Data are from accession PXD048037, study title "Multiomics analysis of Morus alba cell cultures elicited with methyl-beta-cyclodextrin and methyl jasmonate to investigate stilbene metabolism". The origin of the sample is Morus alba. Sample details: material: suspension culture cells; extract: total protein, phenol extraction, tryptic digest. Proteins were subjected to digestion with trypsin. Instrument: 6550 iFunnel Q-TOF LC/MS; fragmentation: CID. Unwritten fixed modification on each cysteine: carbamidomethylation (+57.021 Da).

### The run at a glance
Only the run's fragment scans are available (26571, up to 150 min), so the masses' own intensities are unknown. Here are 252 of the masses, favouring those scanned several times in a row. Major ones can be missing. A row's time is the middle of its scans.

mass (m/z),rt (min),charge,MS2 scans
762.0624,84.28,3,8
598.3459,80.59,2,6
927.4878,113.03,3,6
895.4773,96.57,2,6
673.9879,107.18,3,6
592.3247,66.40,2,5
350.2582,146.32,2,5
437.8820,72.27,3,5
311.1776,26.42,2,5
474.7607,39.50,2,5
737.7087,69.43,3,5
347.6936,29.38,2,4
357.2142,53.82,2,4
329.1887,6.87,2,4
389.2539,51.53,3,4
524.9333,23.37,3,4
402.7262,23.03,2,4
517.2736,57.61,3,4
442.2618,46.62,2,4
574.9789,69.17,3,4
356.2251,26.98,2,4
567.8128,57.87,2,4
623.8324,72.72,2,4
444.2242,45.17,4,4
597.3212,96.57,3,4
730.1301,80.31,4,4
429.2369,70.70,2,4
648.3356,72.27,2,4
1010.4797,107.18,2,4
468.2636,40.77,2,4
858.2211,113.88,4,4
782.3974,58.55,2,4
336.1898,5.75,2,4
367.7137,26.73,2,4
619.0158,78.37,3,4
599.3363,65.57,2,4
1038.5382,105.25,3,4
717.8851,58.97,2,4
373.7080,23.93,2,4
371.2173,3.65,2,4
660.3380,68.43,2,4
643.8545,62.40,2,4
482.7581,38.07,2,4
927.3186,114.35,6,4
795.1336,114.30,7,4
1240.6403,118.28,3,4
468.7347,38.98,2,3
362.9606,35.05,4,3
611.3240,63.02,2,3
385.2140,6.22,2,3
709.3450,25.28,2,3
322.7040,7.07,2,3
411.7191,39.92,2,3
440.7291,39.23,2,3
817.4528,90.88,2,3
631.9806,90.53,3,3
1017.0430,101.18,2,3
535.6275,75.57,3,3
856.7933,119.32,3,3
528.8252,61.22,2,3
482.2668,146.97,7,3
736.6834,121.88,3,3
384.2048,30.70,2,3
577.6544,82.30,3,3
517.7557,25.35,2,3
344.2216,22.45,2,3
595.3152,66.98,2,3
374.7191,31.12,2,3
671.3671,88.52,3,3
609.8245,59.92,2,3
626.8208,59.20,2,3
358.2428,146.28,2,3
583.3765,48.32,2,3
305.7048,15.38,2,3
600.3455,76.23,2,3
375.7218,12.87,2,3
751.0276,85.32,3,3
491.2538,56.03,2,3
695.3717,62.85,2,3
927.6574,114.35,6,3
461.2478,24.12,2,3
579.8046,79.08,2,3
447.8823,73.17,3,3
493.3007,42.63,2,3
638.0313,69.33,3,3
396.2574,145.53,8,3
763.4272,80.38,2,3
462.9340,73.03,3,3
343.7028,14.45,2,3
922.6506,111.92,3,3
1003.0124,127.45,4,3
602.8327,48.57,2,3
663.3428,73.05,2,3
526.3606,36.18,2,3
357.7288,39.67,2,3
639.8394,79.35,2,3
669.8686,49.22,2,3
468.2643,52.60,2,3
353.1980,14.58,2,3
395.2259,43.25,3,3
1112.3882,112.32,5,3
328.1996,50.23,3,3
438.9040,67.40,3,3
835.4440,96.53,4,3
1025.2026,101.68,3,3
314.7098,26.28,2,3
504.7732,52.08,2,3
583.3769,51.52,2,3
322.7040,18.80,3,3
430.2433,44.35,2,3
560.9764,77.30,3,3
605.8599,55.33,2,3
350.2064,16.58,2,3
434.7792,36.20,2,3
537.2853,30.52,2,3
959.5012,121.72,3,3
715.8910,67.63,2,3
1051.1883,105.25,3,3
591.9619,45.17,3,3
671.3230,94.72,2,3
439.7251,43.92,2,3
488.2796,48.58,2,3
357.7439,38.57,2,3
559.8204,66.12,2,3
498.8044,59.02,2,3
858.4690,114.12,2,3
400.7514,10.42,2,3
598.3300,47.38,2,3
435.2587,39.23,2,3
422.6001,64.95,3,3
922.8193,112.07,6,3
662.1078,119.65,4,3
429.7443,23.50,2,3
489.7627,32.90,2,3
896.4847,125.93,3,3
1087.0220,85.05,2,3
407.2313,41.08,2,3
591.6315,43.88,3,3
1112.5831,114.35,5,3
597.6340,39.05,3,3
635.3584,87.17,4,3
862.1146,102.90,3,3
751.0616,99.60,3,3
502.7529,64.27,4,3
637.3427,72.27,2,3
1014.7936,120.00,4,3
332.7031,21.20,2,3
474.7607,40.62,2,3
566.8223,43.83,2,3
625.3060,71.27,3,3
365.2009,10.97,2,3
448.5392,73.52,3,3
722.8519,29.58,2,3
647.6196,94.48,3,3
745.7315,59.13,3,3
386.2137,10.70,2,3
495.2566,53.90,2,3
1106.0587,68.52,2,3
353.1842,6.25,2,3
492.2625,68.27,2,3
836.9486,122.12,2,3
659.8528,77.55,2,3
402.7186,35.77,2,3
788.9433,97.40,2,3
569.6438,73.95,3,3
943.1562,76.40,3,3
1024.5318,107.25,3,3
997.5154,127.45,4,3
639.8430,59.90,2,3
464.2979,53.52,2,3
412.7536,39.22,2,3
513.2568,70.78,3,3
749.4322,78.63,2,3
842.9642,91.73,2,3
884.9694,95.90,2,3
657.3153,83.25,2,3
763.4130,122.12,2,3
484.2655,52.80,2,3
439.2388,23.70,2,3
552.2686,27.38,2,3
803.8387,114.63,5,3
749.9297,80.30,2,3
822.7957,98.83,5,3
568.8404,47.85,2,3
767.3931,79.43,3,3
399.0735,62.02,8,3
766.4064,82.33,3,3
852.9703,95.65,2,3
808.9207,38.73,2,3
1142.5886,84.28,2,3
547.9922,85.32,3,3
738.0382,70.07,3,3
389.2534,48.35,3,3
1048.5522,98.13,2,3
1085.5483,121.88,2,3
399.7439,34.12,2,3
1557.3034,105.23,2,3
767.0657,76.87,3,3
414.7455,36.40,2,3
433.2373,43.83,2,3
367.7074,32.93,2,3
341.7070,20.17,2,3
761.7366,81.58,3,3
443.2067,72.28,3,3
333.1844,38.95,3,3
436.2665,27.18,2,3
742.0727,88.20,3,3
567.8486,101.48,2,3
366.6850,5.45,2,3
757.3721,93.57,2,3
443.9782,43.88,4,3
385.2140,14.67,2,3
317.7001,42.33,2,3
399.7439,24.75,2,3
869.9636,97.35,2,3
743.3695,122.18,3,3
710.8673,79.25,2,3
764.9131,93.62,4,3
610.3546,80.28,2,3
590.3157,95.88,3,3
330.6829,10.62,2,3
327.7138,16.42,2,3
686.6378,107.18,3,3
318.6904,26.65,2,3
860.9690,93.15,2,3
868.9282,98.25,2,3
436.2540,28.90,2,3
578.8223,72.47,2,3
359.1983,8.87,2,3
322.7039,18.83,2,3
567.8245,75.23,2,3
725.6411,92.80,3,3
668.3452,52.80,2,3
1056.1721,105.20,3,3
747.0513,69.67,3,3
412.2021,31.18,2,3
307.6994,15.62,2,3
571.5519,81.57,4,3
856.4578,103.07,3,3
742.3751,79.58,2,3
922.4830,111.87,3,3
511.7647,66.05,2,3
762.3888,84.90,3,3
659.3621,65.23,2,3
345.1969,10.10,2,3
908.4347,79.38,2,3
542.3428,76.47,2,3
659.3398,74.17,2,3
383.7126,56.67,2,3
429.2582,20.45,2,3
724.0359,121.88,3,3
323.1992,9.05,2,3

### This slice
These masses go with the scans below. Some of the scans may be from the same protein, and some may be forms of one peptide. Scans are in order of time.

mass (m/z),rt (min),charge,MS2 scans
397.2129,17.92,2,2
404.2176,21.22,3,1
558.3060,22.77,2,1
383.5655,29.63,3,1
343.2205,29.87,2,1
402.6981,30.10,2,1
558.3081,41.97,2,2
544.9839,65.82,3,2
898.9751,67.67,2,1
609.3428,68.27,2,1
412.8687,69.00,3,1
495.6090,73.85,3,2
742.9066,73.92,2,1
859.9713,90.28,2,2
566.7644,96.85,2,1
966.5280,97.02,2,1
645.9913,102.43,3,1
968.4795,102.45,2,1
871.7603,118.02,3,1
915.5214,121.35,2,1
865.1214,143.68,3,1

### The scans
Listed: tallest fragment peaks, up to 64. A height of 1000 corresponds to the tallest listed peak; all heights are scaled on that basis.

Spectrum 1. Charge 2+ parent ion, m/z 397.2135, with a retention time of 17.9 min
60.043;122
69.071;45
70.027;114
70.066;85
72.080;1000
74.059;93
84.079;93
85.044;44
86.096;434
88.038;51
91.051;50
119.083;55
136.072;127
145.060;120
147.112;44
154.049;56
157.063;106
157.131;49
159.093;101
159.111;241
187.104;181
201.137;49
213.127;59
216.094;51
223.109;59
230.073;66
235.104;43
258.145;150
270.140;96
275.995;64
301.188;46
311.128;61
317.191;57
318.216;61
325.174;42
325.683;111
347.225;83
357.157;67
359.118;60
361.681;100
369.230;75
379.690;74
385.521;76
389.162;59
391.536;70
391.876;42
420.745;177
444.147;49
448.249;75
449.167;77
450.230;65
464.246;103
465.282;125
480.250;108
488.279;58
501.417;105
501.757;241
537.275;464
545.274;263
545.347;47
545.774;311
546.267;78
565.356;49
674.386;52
Annotation:
72.080: Imm-V
88.038: a_1
145.060: a_2
147.112: y_1
230.073: b_3
301.188: y_2-NH3
318.216: y_2
448.249: y_3-NH3
465.282: y_3
Sequence: DGGVFK(carb)K (30%)

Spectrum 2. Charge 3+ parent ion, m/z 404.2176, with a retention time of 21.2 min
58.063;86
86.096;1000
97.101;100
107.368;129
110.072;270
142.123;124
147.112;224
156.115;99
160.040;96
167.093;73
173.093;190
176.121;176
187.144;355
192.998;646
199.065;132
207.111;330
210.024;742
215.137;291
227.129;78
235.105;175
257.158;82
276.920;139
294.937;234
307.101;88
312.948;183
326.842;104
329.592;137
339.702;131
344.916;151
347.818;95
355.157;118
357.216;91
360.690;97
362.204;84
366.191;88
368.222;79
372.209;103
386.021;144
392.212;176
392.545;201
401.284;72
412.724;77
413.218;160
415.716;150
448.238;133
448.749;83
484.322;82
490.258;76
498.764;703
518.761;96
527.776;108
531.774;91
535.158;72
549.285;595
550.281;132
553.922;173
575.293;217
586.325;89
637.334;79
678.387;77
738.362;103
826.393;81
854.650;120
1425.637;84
Annotation:
86.096: Imm-L/I
110.072: Imm-H
187.144: a_2
215.137: b_2
362.204: y_6(2+)
368.222: y_3-NH3
412.724: y_7(2+)
448.238: y_8(2+)
490.258: y_9-NH3(2+)
498.764: y_9(2+)
518.761: b_10(2+)
549.285: y_10(2+)
586.325: y_5
826.393: b_8
Sequence: ITTATHSNPLR (90%)

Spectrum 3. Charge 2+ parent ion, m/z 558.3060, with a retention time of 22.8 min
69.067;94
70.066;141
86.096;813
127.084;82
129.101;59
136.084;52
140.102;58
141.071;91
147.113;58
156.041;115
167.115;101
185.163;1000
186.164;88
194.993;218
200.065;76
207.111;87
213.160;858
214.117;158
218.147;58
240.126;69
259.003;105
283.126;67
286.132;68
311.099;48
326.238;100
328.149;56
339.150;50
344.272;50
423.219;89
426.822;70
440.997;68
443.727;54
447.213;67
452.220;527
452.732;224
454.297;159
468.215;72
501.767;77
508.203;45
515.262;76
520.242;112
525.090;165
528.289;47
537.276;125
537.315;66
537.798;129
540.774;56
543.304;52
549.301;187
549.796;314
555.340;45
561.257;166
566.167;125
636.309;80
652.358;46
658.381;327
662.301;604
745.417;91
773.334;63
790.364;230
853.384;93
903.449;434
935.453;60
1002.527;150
Annotation:
86.096: Imm-L/I
129.101: y_1-H2O
147.113: y_1
185.163: a_2
186.164: a_2 13C
213.160: b_2
326.238: b_3
447.213: y_4
452.220: y_8(2+)
454.297: b_4
501.767: y_9(2+)
549.301: parent-H2O(2+)
549.796: parent-NH3(2+)
555.340: b_5
561.257: y_5
652.358: b_6-NH3
662.301: y_6
773.334: y_7-NH3
790.364: y_7
903.449: y_8
1002.527: y_9
Sequence: IVIQTNDGQK (99%)

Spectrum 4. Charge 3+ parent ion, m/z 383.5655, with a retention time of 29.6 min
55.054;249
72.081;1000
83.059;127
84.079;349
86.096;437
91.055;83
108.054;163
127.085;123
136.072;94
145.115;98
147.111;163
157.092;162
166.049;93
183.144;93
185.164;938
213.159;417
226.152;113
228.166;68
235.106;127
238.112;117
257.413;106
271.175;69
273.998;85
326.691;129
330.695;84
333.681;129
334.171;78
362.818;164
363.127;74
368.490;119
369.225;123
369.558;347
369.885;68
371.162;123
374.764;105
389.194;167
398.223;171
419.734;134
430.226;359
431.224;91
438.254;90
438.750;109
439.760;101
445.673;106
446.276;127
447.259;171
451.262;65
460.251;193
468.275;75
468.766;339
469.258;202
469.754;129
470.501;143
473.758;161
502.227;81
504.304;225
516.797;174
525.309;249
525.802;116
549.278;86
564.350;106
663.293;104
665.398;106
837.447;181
Annotation:
72.081: Imm-V
84.079: Imm-K-NH3
86.096: Imm-L/I
147.111: y_1
185.164: a_2
213.159: b_2
271.175: int VK(carb)
333.681: y_6(2+)
430.226: y_4
460.251: y_8-NH3(2+)
468.766: y_8(2+)
516.797: y_9-NH3(2+)
525.309: y_9(2+)
549.278: y_5-H2O
837.447: y_7
Sequence: VLVK(carb)VHPEGK (90%)

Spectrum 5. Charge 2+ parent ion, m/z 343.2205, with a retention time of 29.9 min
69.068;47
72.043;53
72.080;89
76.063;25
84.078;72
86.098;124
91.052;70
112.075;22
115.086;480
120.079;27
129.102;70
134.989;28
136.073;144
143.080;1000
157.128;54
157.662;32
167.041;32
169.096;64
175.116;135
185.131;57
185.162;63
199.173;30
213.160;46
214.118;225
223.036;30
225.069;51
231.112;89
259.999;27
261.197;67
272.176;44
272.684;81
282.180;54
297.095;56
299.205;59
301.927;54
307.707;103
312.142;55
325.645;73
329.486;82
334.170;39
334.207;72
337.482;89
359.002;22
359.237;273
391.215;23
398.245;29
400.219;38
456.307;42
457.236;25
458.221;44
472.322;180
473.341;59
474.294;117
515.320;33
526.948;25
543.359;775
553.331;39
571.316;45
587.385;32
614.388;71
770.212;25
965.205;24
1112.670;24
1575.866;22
Annotation:
86.098: Imm-L/I
115.086: a_2
143.080: b_2
175.116: y_1
214.118: b_3
307.707: y_6(2+)
359.237: y_3
398.245: b_5
472.322: y_4
543.359: y_5
614.388: y_6
Sequence: AAALALR (98%)

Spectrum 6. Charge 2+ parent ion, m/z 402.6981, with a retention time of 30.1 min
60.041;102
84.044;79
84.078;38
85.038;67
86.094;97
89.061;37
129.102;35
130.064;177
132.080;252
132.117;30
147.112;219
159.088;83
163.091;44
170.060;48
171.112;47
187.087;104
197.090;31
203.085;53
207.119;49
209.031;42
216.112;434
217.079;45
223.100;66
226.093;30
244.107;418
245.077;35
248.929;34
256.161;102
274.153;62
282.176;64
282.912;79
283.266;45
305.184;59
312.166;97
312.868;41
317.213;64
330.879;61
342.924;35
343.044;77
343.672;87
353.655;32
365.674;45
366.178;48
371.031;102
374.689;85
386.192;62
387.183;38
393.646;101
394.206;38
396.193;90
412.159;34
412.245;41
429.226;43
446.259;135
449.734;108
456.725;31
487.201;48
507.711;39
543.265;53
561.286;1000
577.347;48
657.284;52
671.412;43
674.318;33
Annotation:
84.044: Imm-E-H2O
86.094: Imm-L/I
129.102: y_1-H2O
147.112: y_1
171.112: int GI
216.112: a_2
217.079: int DE-CO
244.107: b_2
245.077: int DE
317.213: y_3
365.674: y_6-NH3(2+)
446.259: y_4
561.286: y_5
Sequence: GWDEGIK (95%)

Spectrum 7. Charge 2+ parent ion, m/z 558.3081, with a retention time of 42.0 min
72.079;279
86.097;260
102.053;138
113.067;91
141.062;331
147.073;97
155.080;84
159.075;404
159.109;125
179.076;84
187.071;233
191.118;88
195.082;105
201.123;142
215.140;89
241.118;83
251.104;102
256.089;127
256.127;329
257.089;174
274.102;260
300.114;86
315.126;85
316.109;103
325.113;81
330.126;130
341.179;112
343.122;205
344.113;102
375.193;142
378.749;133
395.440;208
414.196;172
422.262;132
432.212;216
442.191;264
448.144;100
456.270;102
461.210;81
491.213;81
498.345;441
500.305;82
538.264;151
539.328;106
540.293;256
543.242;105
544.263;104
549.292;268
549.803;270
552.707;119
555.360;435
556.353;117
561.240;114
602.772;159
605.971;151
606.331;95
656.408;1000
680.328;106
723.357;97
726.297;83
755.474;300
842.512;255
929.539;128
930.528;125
Annotation:
72.079: Imm-V
86.097: Imm-L/I
155.080: int GP
159.075: a_2
187.071: b_2
201.123: int VT
256.089: b_3-H2O
256.127: int TGP
274.102: b_3
343.122: b_4-H2O
442.191: b_5-H2O
456.270: y_9-H2O(2+)
543.242: b_6-H2O
555.360: y_5
656.408: y_6
755.474: y_7
842.512: y_8
929.539: y_9
Sequence: GESSVTGPLIR (99%)

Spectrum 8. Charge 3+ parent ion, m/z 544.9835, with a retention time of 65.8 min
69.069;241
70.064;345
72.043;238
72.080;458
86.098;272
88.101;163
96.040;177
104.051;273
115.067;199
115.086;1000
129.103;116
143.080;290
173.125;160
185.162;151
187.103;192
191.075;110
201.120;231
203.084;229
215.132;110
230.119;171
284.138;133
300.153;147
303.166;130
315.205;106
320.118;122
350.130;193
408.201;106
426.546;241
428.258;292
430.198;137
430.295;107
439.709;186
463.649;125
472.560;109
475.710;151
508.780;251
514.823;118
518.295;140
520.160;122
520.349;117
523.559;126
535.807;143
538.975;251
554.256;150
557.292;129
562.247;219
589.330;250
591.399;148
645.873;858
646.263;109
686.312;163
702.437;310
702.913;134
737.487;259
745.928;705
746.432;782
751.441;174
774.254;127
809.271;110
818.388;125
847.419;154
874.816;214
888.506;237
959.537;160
Annotation: no assignments
Sequence: unknown

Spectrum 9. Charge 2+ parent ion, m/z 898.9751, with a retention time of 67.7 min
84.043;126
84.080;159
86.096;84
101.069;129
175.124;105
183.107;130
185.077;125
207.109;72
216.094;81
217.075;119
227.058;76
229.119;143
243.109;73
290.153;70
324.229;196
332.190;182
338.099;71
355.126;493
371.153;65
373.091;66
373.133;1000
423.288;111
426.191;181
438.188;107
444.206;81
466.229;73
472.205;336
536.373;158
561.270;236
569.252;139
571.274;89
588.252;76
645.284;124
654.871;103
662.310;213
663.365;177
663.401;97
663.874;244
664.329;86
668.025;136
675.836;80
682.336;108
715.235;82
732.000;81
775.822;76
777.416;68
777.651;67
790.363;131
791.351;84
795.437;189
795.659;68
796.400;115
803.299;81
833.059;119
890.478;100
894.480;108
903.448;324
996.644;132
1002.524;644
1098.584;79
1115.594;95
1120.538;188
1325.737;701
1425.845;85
Compared with scan 3, the neutral mass is about 681.34 Da heavier. The peaks in common include scan 3's y_5, y_6, y_7, y_8 and y_9. Moved by the same mass: that scan's b_2 to 894.480 (b_8 here).
Annotation:
84.043: Imm-E-H2O
84.080: Imm-K-NH3
86.096: Imm-L/I
101.069: Imm-Q
216.094: int TN
332.190: y_3
355.126: b_3-H2O
373.133: b_3
444.206: a_4
472.205: b_4
536.373: int PLIVI
561.270: y_5
569.252: b_5
645.284: y_6-NH3
654.871: y_12-NH3(2+)
662.310: y_6
663.365: y_12(2+)
664.329: b_6-H2O
682.336: b_6
777.416: b_7-H2O
790.363: y_7
894.480: b_8
903.448: y_8
1002.524: y_9
1098.584: y_10-NH3
1115.594: y_10
1325.737: y_12
Sequence: EDQVPLIVIQTNDGQK (99%)

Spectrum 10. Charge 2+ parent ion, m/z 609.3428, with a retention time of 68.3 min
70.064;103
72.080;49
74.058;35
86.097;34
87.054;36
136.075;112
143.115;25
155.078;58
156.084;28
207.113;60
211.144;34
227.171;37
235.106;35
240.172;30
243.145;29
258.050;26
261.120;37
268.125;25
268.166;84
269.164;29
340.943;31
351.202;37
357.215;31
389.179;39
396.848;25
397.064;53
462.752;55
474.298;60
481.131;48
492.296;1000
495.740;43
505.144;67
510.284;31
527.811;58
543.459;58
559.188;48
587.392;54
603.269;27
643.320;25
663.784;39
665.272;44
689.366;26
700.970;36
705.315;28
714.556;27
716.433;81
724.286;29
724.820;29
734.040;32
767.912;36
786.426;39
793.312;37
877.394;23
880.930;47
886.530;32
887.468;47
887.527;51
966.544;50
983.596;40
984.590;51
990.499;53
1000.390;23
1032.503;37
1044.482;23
Annotation:
70.064: Imm-P
72.080: Imm-V
86.097: Imm-L/I
136.075: Imm-Y
207.113: a_2
235.106: b_2
268.166: int PGI
389.179: b_4
474.298: y_4
492.296: y_9(2+)
527.811: y_10(2+)
587.392: y_5
716.433: y_6
886.530: y_8
966.544: y_9-NH3
983.596: y_9
Sequence: YAPGIEIISVR (90%)

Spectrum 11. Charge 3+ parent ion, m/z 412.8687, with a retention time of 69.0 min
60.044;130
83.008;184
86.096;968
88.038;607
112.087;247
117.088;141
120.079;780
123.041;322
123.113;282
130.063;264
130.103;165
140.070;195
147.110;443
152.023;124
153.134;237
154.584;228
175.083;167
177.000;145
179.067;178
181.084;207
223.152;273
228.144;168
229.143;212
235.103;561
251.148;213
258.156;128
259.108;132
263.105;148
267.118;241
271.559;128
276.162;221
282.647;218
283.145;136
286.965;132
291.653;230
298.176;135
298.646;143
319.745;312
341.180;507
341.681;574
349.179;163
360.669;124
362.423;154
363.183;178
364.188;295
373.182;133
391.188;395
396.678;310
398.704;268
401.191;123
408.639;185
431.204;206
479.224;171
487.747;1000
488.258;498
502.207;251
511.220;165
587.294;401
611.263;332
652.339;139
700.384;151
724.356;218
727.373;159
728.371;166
Annotation:
60.044: Imm-S
86.096: Imm-L/I
88.038: a_1
120.079: Imm-F
147.110: y_1
235.103: a_2
263.105: b_2
391.188: y_3-H2O
431.204: y_7(2+)
479.224: b_8-H2O(2+)
487.747: y_8(2+)
611.263: y_5
724.356: y_6
Sequence: DFLHISDFDK (95%)

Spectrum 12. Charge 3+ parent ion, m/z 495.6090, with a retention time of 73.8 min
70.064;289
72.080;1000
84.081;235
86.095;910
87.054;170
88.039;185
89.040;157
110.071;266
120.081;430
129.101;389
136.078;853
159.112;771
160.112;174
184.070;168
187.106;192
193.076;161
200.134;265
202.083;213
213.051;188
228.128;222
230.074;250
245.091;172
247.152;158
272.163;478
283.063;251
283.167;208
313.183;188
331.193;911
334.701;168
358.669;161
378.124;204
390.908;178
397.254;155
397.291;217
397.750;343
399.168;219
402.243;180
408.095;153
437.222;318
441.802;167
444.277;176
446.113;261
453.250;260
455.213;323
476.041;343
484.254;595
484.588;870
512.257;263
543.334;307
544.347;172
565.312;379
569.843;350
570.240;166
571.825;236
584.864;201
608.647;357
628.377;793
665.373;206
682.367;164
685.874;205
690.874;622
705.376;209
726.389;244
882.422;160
Annotation:
70.064: Imm-P
72.080: Imm-V
84.081: Imm-K-NH3
86.095: Imm-L/I
87.054: a_1
88.039: Imm-D
110.071: Imm-H
129.101: y_1-H2O
136.078: Imm-Y
202.083: a_2
213.051: b_2-NH3
230.074: b_2
313.183: y_3-H2O
331.193: y_3
397.254: y_7(2+)
444.277: y_4
512.257: b_9-H2O(2+)
543.334: y_5
584.864: y_10(2+)
628.377: y_11(2+)
685.874: y_12(2+)
Sequence: NDSYVLHLVLPSK (99%)

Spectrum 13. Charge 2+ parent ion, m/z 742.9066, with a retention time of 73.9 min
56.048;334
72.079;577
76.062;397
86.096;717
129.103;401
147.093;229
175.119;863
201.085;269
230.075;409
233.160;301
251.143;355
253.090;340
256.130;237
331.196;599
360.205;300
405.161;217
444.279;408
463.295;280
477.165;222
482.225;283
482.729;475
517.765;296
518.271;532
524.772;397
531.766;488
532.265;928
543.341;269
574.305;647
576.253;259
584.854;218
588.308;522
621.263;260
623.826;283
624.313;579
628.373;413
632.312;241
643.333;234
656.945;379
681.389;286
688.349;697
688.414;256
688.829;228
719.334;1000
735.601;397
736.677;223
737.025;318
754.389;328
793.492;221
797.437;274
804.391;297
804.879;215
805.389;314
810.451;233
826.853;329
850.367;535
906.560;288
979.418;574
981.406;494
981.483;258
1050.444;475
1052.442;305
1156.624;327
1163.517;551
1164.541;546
Same neutral mass as scan 12, in a different charge state and at about the same time. Shared peaks include that scan's b_2, y_3, y_4, y_5, y_10(2+) and y_11(2+).
Annotation:
72.079: Imm-V
86.096: Imm-L/I
129.103: y_1-H2O
230.075: b_2
331.196: y_3
444.279: y_4
543.341: y_5
584.854: y_10(2+)
628.373: y_11(2+)
793.492: y_7
906.560: y_8
Sequence: NDSYVLHLVLPSK (99%)

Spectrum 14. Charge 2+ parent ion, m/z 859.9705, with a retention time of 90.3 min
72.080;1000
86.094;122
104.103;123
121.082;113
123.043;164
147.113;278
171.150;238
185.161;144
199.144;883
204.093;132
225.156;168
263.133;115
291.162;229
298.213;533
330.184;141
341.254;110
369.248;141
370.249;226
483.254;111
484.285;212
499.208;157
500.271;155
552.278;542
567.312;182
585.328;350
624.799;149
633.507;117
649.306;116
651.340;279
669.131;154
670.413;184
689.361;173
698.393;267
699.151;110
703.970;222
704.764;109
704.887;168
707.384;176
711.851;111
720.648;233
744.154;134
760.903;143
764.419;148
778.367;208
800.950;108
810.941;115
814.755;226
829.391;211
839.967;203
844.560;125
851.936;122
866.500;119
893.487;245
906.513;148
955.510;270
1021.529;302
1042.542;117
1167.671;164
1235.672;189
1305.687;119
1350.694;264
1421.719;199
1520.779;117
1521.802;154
Annotation:
72.080: Imm-V
86.094: Imm-L/I
147.113: y_1
171.150: a_2
199.144: b_2
291.162: y_3
298.213: b_3
341.254: a_4
369.248: b_4
484.285: b_5
552.278: y_5
567.312: b_6-H2O
585.328: b_6
651.340: y_6
760.903: y_14(2+)
764.419: y_7
893.487: y_8
955.510: b_9
1021.529: y_9
1167.671: b_11
1235.672: y_11
1350.694: y_12
1421.719: y_13
1520.779: y_14
Sequence: VVVADTLQEIVFNSGK (99%)

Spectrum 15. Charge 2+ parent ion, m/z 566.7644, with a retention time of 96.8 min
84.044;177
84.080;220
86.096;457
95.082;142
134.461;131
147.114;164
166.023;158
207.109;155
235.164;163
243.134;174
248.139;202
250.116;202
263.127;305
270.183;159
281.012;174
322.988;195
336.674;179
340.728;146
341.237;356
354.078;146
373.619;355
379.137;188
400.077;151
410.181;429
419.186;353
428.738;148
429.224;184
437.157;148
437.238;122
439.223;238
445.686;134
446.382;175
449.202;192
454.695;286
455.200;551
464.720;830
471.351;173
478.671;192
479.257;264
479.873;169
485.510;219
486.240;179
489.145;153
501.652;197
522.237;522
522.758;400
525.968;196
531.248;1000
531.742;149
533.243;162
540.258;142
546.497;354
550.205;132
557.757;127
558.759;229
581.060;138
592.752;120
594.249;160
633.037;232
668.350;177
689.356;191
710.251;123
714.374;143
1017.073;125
Annotation: no assignments
Sequence: unassigned

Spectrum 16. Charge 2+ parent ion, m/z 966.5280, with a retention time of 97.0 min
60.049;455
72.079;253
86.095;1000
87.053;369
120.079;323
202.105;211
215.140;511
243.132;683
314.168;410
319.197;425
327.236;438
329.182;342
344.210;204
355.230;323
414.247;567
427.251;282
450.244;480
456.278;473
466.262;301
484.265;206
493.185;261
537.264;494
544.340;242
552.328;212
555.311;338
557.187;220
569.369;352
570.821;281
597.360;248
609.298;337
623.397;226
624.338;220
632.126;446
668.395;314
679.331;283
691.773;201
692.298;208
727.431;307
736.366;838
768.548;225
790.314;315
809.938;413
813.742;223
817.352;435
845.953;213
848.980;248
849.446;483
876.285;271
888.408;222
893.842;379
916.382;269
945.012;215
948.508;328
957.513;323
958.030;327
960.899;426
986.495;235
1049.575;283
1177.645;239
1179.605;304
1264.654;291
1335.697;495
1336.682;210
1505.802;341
Annotation:
72.079: Imm-V
86.095: Imm-L/I
215.140: a_2
243.132: b_2
314.168: b_3
319.197: y_3
329.182: int QTV
355.230: int LALG
427.251: b_4
450.244: y_4
466.262: b_5-H2O
537.264: y_5
569.369: a_6
597.360: b_6
668.395: b_7
736.366: y_8
809.938: y_17(2+)
849.446: y_9
948.508: y_10
957.513: parent-H2O(2+)
958.030: parent-NH3(2+)
1049.575: y_11
1177.645: y_12
1264.654: y_13
1335.697: y_14
1505.802: y_16
Sequence: ELALGLASQTVLGAASMATK (99%)

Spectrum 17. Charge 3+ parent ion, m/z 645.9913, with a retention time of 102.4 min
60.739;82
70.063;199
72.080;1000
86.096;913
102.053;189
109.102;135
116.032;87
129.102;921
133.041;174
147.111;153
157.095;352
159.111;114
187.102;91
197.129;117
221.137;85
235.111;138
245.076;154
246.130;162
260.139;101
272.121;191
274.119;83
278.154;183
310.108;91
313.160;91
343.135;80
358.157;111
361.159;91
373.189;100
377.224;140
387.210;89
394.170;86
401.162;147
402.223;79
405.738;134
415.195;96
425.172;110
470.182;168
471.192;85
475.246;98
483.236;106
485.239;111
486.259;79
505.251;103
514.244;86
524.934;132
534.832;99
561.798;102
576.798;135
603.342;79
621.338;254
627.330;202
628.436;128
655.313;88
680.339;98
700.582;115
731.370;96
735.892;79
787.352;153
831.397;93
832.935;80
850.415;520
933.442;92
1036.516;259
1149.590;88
Annotation:
70.063: Imm-P
72.080: Imm-V
86.096: Imm-L/I
102.053: Imm-E
129.102: a_2
133.041: Imm-C(cam)
147.111: y_1
157.095: b_2
245.076: int DE
260.139: y_2-H2O
272.121: b_3
274.119: int LC
278.154: y_2
358.157: int DEL
377.224: y_3
401.162: b_4
475.246: y_8(2+)
514.244: b_5
621.338: y_5
627.330: b_6
655.313: y_11(2+)
787.352: b_7
832.935: y_14(2+)
850.415: y_7
1036.516: y_9
1149.590: y_10
Sequence: GVDELLCISVNDPFVMK (99%)

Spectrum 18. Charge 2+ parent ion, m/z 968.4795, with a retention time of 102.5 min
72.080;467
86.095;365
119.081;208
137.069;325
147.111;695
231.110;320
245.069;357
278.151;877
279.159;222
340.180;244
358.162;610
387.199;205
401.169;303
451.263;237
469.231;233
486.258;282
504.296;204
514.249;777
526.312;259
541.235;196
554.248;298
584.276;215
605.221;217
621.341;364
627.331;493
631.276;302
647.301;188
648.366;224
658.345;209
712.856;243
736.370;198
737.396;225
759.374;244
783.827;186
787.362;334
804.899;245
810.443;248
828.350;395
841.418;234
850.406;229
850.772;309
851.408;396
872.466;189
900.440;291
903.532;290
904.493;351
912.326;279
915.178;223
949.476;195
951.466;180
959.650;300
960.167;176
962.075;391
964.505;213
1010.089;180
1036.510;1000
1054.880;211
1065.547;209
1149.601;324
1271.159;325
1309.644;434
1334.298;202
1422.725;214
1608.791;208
Same neutral mass as scan 17, in a different charge state and at about the same time. Recurring here: that scan's b_6, b_7, y_1, y_2, y_5, y_7, y_9 and y_10.
Annotation:
72.080: Imm-V
86.095: Imm-L/I
147.111: y_1
278.151: y_2
358.162: int DEL
401.169: b_4
514.249: b_5
621.341: y_5
627.331: b_6
736.370: y_6
787.362: b_7
850.406: y_7
900.440: b_8
949.476: y_8
1036.510: y_9
1149.601: y_10
1309.644: y_11
1422.725: y_12
Sequence: GVDELLCISVNDPFVMK (99%)

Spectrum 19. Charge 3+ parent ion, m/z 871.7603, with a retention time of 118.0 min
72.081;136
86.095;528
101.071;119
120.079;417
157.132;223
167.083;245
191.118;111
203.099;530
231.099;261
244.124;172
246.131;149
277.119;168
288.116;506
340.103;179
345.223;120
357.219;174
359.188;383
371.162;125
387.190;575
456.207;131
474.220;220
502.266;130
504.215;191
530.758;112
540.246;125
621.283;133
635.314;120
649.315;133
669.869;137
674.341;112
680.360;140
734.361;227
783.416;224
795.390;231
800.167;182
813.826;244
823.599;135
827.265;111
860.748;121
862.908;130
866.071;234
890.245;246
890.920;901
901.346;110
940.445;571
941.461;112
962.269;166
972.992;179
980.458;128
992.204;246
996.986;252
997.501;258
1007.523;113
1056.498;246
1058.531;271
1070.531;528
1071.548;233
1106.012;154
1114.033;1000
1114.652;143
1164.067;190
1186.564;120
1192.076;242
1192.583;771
Annotation:
72.081: Imm-V
86.095: Imm-L/I
101.071: Imm-Q
120.079: Imm-F
203.099: a_2
231.099: b_2
288.116: b_3
345.223: y_3
359.188: a_4
387.190: b_4
456.207: b_5-H2O
474.220: b_5
621.283: b_6
734.361: b_7
783.416: y_6
866.071: parent-NH3(3+)
890.920: y_16(2+)
940.445: y_17(2+)
996.986: y_18(2+)
1058.531: y_9
1070.531: y_19(2+)
1114.033: y_20(2+)
1192.076: y_22(2+)
Sequence: TEGVSFLVGDLEASQGAFQYFGLR + a sodium ion in place of a proton (+21.982 Da) (site open) (40%)

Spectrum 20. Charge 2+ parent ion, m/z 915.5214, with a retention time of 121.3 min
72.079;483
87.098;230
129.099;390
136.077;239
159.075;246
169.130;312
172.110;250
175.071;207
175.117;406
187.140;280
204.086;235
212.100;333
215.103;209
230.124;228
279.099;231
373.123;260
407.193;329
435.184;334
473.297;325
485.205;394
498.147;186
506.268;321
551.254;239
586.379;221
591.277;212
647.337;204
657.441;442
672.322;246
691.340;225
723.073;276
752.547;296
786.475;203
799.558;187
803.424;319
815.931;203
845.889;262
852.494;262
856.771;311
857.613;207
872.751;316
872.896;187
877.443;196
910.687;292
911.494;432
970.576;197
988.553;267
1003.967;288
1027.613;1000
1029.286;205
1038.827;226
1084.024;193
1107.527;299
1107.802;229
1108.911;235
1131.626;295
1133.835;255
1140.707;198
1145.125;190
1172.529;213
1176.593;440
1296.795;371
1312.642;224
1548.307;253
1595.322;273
Annotation:
72.079: Imm-V
136.077: Imm-Y
279.099: b_2
407.193: a_4
435.184: b_4
591.277: b_6
657.441: y_6
672.322: b_7-H2O
786.475: y_7
803.424: b_8
970.576: y_9
1027.613: y_10
1140.707: y_11
1296.795: y_13
Sequence: YDGVVGVLGAIEAINVLK (99%)

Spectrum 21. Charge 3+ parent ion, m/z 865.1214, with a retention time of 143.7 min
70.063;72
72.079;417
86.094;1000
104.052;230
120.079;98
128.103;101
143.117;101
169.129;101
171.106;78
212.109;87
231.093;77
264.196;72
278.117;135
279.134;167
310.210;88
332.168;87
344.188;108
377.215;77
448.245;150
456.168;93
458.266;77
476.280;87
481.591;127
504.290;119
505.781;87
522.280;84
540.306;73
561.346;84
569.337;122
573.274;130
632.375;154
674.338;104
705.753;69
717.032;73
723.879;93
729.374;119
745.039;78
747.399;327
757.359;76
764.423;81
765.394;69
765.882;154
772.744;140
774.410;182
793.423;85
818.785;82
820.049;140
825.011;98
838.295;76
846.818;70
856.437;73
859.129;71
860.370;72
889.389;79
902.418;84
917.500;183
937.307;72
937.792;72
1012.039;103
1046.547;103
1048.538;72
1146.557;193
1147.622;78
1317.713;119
Annotation:
70.063: Imm-P
72.079: Imm-V
86.094: Imm-L/I
104.052: Imm-M
377.215: y_3
448.245: y_4
540.306: b_5
561.346: y_5
632.375: y_6
747.399: y_7
764.423: b_7-H2O
859.129: parent-H2O(3+)
917.500: y_9
1046.547: y_10
1317.713: y_13
Sequence: EPVTLLEYSMIAVTEGIDAIATTR (90%)

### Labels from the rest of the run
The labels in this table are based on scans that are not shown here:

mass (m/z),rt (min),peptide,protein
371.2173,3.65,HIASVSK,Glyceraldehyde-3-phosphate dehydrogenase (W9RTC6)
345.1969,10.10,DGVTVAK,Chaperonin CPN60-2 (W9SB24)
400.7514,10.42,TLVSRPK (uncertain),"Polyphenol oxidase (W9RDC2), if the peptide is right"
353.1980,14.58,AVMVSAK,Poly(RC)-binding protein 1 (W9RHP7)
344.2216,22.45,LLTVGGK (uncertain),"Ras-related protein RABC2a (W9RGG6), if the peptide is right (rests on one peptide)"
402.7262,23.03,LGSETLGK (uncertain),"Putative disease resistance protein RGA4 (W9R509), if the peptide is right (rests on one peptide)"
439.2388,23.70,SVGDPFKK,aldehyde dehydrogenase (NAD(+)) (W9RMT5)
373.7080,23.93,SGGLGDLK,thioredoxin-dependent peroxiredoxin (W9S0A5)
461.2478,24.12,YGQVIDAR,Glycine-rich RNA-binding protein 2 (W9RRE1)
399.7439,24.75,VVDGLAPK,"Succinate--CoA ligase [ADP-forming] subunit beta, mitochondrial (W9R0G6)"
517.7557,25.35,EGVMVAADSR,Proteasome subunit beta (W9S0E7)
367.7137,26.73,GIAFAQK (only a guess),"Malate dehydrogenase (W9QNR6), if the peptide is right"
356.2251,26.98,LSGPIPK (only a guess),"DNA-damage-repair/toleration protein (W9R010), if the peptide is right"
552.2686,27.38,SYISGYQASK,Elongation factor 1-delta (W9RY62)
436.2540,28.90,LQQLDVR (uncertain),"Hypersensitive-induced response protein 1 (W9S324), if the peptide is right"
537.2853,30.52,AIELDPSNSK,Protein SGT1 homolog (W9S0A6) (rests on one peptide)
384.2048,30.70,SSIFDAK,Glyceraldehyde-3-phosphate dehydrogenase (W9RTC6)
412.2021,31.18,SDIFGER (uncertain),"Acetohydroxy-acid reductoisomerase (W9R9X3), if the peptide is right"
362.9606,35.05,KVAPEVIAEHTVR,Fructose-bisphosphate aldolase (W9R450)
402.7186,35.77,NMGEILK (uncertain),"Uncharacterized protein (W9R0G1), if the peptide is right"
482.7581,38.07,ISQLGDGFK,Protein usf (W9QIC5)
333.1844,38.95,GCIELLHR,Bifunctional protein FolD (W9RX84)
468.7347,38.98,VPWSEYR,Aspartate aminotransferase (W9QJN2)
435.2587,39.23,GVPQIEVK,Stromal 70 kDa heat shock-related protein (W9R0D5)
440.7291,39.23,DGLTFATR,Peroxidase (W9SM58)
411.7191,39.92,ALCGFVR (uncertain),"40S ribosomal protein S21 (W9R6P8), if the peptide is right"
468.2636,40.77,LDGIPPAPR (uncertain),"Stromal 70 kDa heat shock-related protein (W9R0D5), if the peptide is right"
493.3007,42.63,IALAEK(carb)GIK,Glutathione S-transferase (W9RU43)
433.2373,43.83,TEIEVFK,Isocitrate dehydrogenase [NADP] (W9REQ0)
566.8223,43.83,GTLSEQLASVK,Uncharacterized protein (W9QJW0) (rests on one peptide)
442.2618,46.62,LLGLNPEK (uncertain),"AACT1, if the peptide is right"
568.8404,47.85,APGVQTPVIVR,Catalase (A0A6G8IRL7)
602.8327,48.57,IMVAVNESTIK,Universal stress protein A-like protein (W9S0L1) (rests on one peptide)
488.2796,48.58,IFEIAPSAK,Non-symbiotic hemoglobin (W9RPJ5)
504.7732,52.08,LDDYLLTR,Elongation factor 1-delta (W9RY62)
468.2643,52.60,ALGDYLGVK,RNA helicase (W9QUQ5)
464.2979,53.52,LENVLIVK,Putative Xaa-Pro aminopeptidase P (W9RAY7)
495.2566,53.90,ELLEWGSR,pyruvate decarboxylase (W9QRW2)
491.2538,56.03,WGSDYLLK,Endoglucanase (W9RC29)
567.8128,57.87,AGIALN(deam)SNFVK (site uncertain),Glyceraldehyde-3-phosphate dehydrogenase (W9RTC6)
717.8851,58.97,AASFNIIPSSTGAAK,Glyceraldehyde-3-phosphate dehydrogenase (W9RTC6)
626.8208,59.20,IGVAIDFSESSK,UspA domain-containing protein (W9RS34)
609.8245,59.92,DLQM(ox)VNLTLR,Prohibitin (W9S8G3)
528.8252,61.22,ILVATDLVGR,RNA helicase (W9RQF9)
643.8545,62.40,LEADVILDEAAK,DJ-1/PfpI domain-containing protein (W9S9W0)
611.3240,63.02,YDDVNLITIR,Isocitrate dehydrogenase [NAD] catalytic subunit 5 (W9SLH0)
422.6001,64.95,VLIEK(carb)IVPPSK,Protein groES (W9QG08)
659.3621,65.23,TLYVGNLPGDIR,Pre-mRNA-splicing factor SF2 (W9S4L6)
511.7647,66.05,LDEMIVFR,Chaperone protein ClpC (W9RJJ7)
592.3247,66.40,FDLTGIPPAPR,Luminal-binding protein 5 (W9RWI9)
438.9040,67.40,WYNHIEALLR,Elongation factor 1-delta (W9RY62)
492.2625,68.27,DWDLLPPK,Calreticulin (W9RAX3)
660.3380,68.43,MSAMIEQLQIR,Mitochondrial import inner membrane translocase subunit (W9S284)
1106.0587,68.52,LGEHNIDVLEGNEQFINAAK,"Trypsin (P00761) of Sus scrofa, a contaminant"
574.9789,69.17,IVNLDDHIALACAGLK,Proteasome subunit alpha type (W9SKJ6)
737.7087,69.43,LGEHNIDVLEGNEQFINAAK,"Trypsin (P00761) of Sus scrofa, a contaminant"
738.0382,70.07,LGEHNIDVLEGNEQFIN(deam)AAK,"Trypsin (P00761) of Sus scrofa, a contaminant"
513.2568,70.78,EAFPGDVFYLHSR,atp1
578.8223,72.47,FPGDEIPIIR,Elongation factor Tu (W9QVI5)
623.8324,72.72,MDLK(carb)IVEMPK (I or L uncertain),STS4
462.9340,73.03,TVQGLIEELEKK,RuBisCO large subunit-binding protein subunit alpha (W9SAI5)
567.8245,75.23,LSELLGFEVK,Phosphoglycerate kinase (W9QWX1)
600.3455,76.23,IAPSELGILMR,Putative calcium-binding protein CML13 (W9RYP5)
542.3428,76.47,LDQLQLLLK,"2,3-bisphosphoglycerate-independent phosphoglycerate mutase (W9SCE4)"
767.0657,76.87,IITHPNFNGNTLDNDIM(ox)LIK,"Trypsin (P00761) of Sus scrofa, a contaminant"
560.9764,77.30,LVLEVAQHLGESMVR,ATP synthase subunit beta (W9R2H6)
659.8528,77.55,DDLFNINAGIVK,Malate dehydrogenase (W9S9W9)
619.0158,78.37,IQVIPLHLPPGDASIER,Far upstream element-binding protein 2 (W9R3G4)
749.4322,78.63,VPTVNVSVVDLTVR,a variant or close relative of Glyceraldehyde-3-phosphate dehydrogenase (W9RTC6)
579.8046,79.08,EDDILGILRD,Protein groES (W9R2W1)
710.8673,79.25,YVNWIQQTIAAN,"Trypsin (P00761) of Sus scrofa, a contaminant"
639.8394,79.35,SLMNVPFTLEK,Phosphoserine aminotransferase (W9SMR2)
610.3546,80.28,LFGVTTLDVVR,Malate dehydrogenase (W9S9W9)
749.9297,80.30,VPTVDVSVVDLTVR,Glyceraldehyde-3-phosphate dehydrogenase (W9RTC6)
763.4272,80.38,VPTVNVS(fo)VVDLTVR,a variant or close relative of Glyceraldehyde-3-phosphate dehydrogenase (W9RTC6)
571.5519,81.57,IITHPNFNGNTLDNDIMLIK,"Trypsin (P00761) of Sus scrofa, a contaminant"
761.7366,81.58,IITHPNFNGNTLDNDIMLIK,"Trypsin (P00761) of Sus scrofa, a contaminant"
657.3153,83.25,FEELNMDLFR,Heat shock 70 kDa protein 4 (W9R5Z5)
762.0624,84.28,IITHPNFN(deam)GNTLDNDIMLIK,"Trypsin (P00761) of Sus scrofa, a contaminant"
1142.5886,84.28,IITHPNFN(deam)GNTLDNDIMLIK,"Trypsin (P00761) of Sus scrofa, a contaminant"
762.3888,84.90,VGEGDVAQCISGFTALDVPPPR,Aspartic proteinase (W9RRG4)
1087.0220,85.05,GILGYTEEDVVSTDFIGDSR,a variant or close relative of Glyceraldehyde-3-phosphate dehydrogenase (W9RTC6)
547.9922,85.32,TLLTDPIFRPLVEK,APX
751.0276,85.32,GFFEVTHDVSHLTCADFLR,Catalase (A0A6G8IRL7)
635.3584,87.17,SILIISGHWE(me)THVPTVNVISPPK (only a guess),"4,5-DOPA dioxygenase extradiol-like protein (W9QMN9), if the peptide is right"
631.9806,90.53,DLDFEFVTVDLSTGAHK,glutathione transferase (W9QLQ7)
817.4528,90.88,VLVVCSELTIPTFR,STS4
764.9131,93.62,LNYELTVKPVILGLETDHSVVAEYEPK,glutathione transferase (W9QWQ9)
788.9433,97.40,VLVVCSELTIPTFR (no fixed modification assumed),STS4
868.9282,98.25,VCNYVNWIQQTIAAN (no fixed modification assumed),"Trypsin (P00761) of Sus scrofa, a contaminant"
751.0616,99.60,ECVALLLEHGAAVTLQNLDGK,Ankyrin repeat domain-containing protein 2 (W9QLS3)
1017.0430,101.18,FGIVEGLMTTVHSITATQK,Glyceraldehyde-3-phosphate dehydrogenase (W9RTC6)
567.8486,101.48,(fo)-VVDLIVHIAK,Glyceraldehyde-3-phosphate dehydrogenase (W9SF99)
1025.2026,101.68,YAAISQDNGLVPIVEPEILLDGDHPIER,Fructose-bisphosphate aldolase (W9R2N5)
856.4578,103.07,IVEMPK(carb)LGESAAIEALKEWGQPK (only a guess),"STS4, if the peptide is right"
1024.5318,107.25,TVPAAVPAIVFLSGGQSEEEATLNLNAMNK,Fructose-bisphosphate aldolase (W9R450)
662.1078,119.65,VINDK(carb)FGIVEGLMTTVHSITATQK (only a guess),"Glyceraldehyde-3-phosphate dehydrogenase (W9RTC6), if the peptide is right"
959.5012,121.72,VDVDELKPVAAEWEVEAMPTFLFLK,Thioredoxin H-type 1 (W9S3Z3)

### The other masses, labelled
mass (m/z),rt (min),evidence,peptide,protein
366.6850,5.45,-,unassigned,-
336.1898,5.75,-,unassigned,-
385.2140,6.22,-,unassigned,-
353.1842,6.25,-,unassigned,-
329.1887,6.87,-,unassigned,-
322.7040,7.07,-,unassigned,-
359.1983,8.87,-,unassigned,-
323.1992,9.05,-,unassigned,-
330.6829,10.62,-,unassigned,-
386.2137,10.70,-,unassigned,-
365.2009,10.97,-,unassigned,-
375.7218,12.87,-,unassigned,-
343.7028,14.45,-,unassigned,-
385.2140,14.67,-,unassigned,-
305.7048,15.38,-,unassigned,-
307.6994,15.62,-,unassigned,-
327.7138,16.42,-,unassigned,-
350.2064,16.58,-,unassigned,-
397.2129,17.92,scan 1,DGGVFK(carb)K (only a guess),"peptidylprolyl isomerase (W9RDP0), if the peptide is right"
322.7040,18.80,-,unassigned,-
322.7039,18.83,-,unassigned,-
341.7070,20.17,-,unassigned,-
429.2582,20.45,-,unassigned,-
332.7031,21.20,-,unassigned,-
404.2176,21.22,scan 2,ITTATHSNPLR,P5CRI
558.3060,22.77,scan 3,IVIQTNDGQK,Protein disulfide-isomerase (W9R743)
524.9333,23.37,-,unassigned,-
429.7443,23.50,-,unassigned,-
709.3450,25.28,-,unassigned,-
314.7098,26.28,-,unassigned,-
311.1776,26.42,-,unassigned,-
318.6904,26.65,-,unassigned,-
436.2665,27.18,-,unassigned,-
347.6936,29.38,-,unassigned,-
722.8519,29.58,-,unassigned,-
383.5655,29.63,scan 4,VLVK(carb)VHPEGK,26S protease regulatory subunit 8-A-like protein (W9RJE4)
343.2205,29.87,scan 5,AAALALR,Acetyltransferase component of pyruvate dehydrogenase complex (W9QG40)
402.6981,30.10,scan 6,GWDEGIK,peptidylprolyl isomerase (W9RDP0)
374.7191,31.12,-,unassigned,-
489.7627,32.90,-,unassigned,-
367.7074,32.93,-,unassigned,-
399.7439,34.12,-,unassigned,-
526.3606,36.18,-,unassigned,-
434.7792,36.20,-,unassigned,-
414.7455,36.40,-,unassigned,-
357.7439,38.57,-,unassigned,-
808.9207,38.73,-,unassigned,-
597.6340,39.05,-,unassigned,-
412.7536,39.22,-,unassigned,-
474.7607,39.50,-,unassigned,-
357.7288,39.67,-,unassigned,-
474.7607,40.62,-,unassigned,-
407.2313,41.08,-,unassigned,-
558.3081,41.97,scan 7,GESSVTGPLIR,Protein disulfide-isomerase (W9R743)
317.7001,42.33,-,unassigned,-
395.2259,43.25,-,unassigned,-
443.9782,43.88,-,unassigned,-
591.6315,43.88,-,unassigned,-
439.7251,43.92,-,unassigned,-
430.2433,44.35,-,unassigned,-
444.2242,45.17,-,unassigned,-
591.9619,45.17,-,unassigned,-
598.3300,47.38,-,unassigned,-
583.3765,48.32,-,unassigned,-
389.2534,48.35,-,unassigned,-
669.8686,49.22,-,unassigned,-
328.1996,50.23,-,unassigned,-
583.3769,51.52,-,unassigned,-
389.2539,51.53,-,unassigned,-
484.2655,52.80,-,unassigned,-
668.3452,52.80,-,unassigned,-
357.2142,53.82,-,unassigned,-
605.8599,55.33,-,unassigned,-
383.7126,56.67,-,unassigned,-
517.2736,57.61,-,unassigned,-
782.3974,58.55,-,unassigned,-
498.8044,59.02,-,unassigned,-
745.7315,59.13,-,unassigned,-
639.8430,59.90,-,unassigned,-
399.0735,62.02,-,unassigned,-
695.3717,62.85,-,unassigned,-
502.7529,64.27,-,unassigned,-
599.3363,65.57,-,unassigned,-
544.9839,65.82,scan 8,unassigned,-
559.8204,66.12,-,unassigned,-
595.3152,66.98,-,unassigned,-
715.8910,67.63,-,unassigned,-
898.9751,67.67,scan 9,EDQVPLIVIQTNDGQK,Protein disulfide-isomerase (W9R743)
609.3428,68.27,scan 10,YAPGIEIISVR,Band 7 domain-containing protein (W9QNV7)
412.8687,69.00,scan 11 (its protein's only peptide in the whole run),DFLHISDFDK,ornithine carbamoyltransferase (W9RD90) (rests on one peptide)
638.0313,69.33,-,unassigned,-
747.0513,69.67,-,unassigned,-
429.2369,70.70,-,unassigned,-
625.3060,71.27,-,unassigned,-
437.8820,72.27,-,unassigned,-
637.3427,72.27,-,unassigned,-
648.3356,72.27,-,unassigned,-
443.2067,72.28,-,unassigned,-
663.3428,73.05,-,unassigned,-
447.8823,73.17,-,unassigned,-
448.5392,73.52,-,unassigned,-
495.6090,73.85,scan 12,NDSYVLHLVLPSK,26S protease regulatory subunit 8-A-like protein (W9RJE4)
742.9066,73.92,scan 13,NDSYVLHLVLPSK,26S protease regulatory subunit 8-A-like protein (W9RJE4)
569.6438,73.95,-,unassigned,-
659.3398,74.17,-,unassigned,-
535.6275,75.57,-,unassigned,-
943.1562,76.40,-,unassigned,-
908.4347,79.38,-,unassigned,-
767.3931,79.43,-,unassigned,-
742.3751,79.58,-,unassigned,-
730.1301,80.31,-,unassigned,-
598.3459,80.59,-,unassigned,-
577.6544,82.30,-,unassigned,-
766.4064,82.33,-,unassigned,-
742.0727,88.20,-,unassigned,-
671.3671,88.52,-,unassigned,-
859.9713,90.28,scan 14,VVVADTLQEIVFNSGK,Protein disulfide-isomerase (W9R743)
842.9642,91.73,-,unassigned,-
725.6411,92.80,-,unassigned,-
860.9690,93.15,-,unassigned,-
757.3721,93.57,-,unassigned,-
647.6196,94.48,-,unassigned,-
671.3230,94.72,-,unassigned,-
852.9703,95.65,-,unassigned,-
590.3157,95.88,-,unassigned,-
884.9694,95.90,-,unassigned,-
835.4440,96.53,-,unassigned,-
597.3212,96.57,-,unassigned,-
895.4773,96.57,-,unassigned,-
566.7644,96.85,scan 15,unassigned,-
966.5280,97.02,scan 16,ELALGLASQTVLGAASMATK,P5CRI
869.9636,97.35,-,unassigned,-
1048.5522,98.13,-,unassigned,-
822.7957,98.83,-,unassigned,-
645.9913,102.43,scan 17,GVDELLCISVNDPFVMK,Glutaredoxin-dependent peroxiredoxin (W9SEV0)
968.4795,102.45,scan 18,GVDELLCISVNDPFVMK,Glutaredoxin-dependent peroxiredoxin (W9SEV0)
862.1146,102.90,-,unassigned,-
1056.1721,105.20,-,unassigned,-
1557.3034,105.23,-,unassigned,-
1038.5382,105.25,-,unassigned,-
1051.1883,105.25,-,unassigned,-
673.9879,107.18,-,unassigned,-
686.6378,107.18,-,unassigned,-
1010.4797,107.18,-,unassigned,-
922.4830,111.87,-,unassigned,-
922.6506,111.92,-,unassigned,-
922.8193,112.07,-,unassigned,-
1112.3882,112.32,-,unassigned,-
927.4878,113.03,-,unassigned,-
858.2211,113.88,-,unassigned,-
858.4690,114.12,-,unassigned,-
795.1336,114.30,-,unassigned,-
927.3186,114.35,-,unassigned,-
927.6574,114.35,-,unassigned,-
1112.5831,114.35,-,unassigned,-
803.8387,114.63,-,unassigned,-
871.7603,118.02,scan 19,"TEGVSFLVGDLEASQGAFQYFGLR, carrying a sodium ion in place of a proton (+21.982 Da) at an undetermined site (only a guess)","Protein disulfide-isomerase (W9R743), if the peptide is right"
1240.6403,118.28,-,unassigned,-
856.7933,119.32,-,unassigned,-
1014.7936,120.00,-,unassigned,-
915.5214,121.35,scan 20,YDGVVGVLGAIEAINVLK,Ureidoglycolate hydrolase (W9QEA9)
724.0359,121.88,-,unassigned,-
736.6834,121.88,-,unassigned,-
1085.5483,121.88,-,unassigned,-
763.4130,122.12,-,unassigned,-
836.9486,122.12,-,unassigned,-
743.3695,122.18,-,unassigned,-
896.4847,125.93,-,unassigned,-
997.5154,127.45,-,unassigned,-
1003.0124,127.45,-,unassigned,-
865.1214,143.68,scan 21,EPVTLLEYSMIAVTEGIDAIATTR,2-isopropylmalate synthase (W9R4M5)
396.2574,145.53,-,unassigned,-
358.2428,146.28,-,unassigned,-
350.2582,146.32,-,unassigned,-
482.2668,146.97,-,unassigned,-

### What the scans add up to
- Scans 2 and 16: 2 peptides of Pyrroline-5-carboxylate reductase (P5CRI, A0A7S8MU93, Morus alba). These scans cover residues 40-50 and 205-224 of its 274 residues.
- Scans 3, 7, 9 and 14: 4 peptides of Protein disulfide-isomerase (L484_013361, W9R743, Morus notabilis). These scans cover residues 203-213, 320-335 and 377-392 of its 502 residues. Scan 19 may belong here too.
- Scans 4, 12 and 13: 2 peptides of 26S protease regulatory subunit 8-A-like protein (L484_025637, W9RJE4, Morus notabilis). These scans cover residues 96-105 and 129-141 of its 397 residues.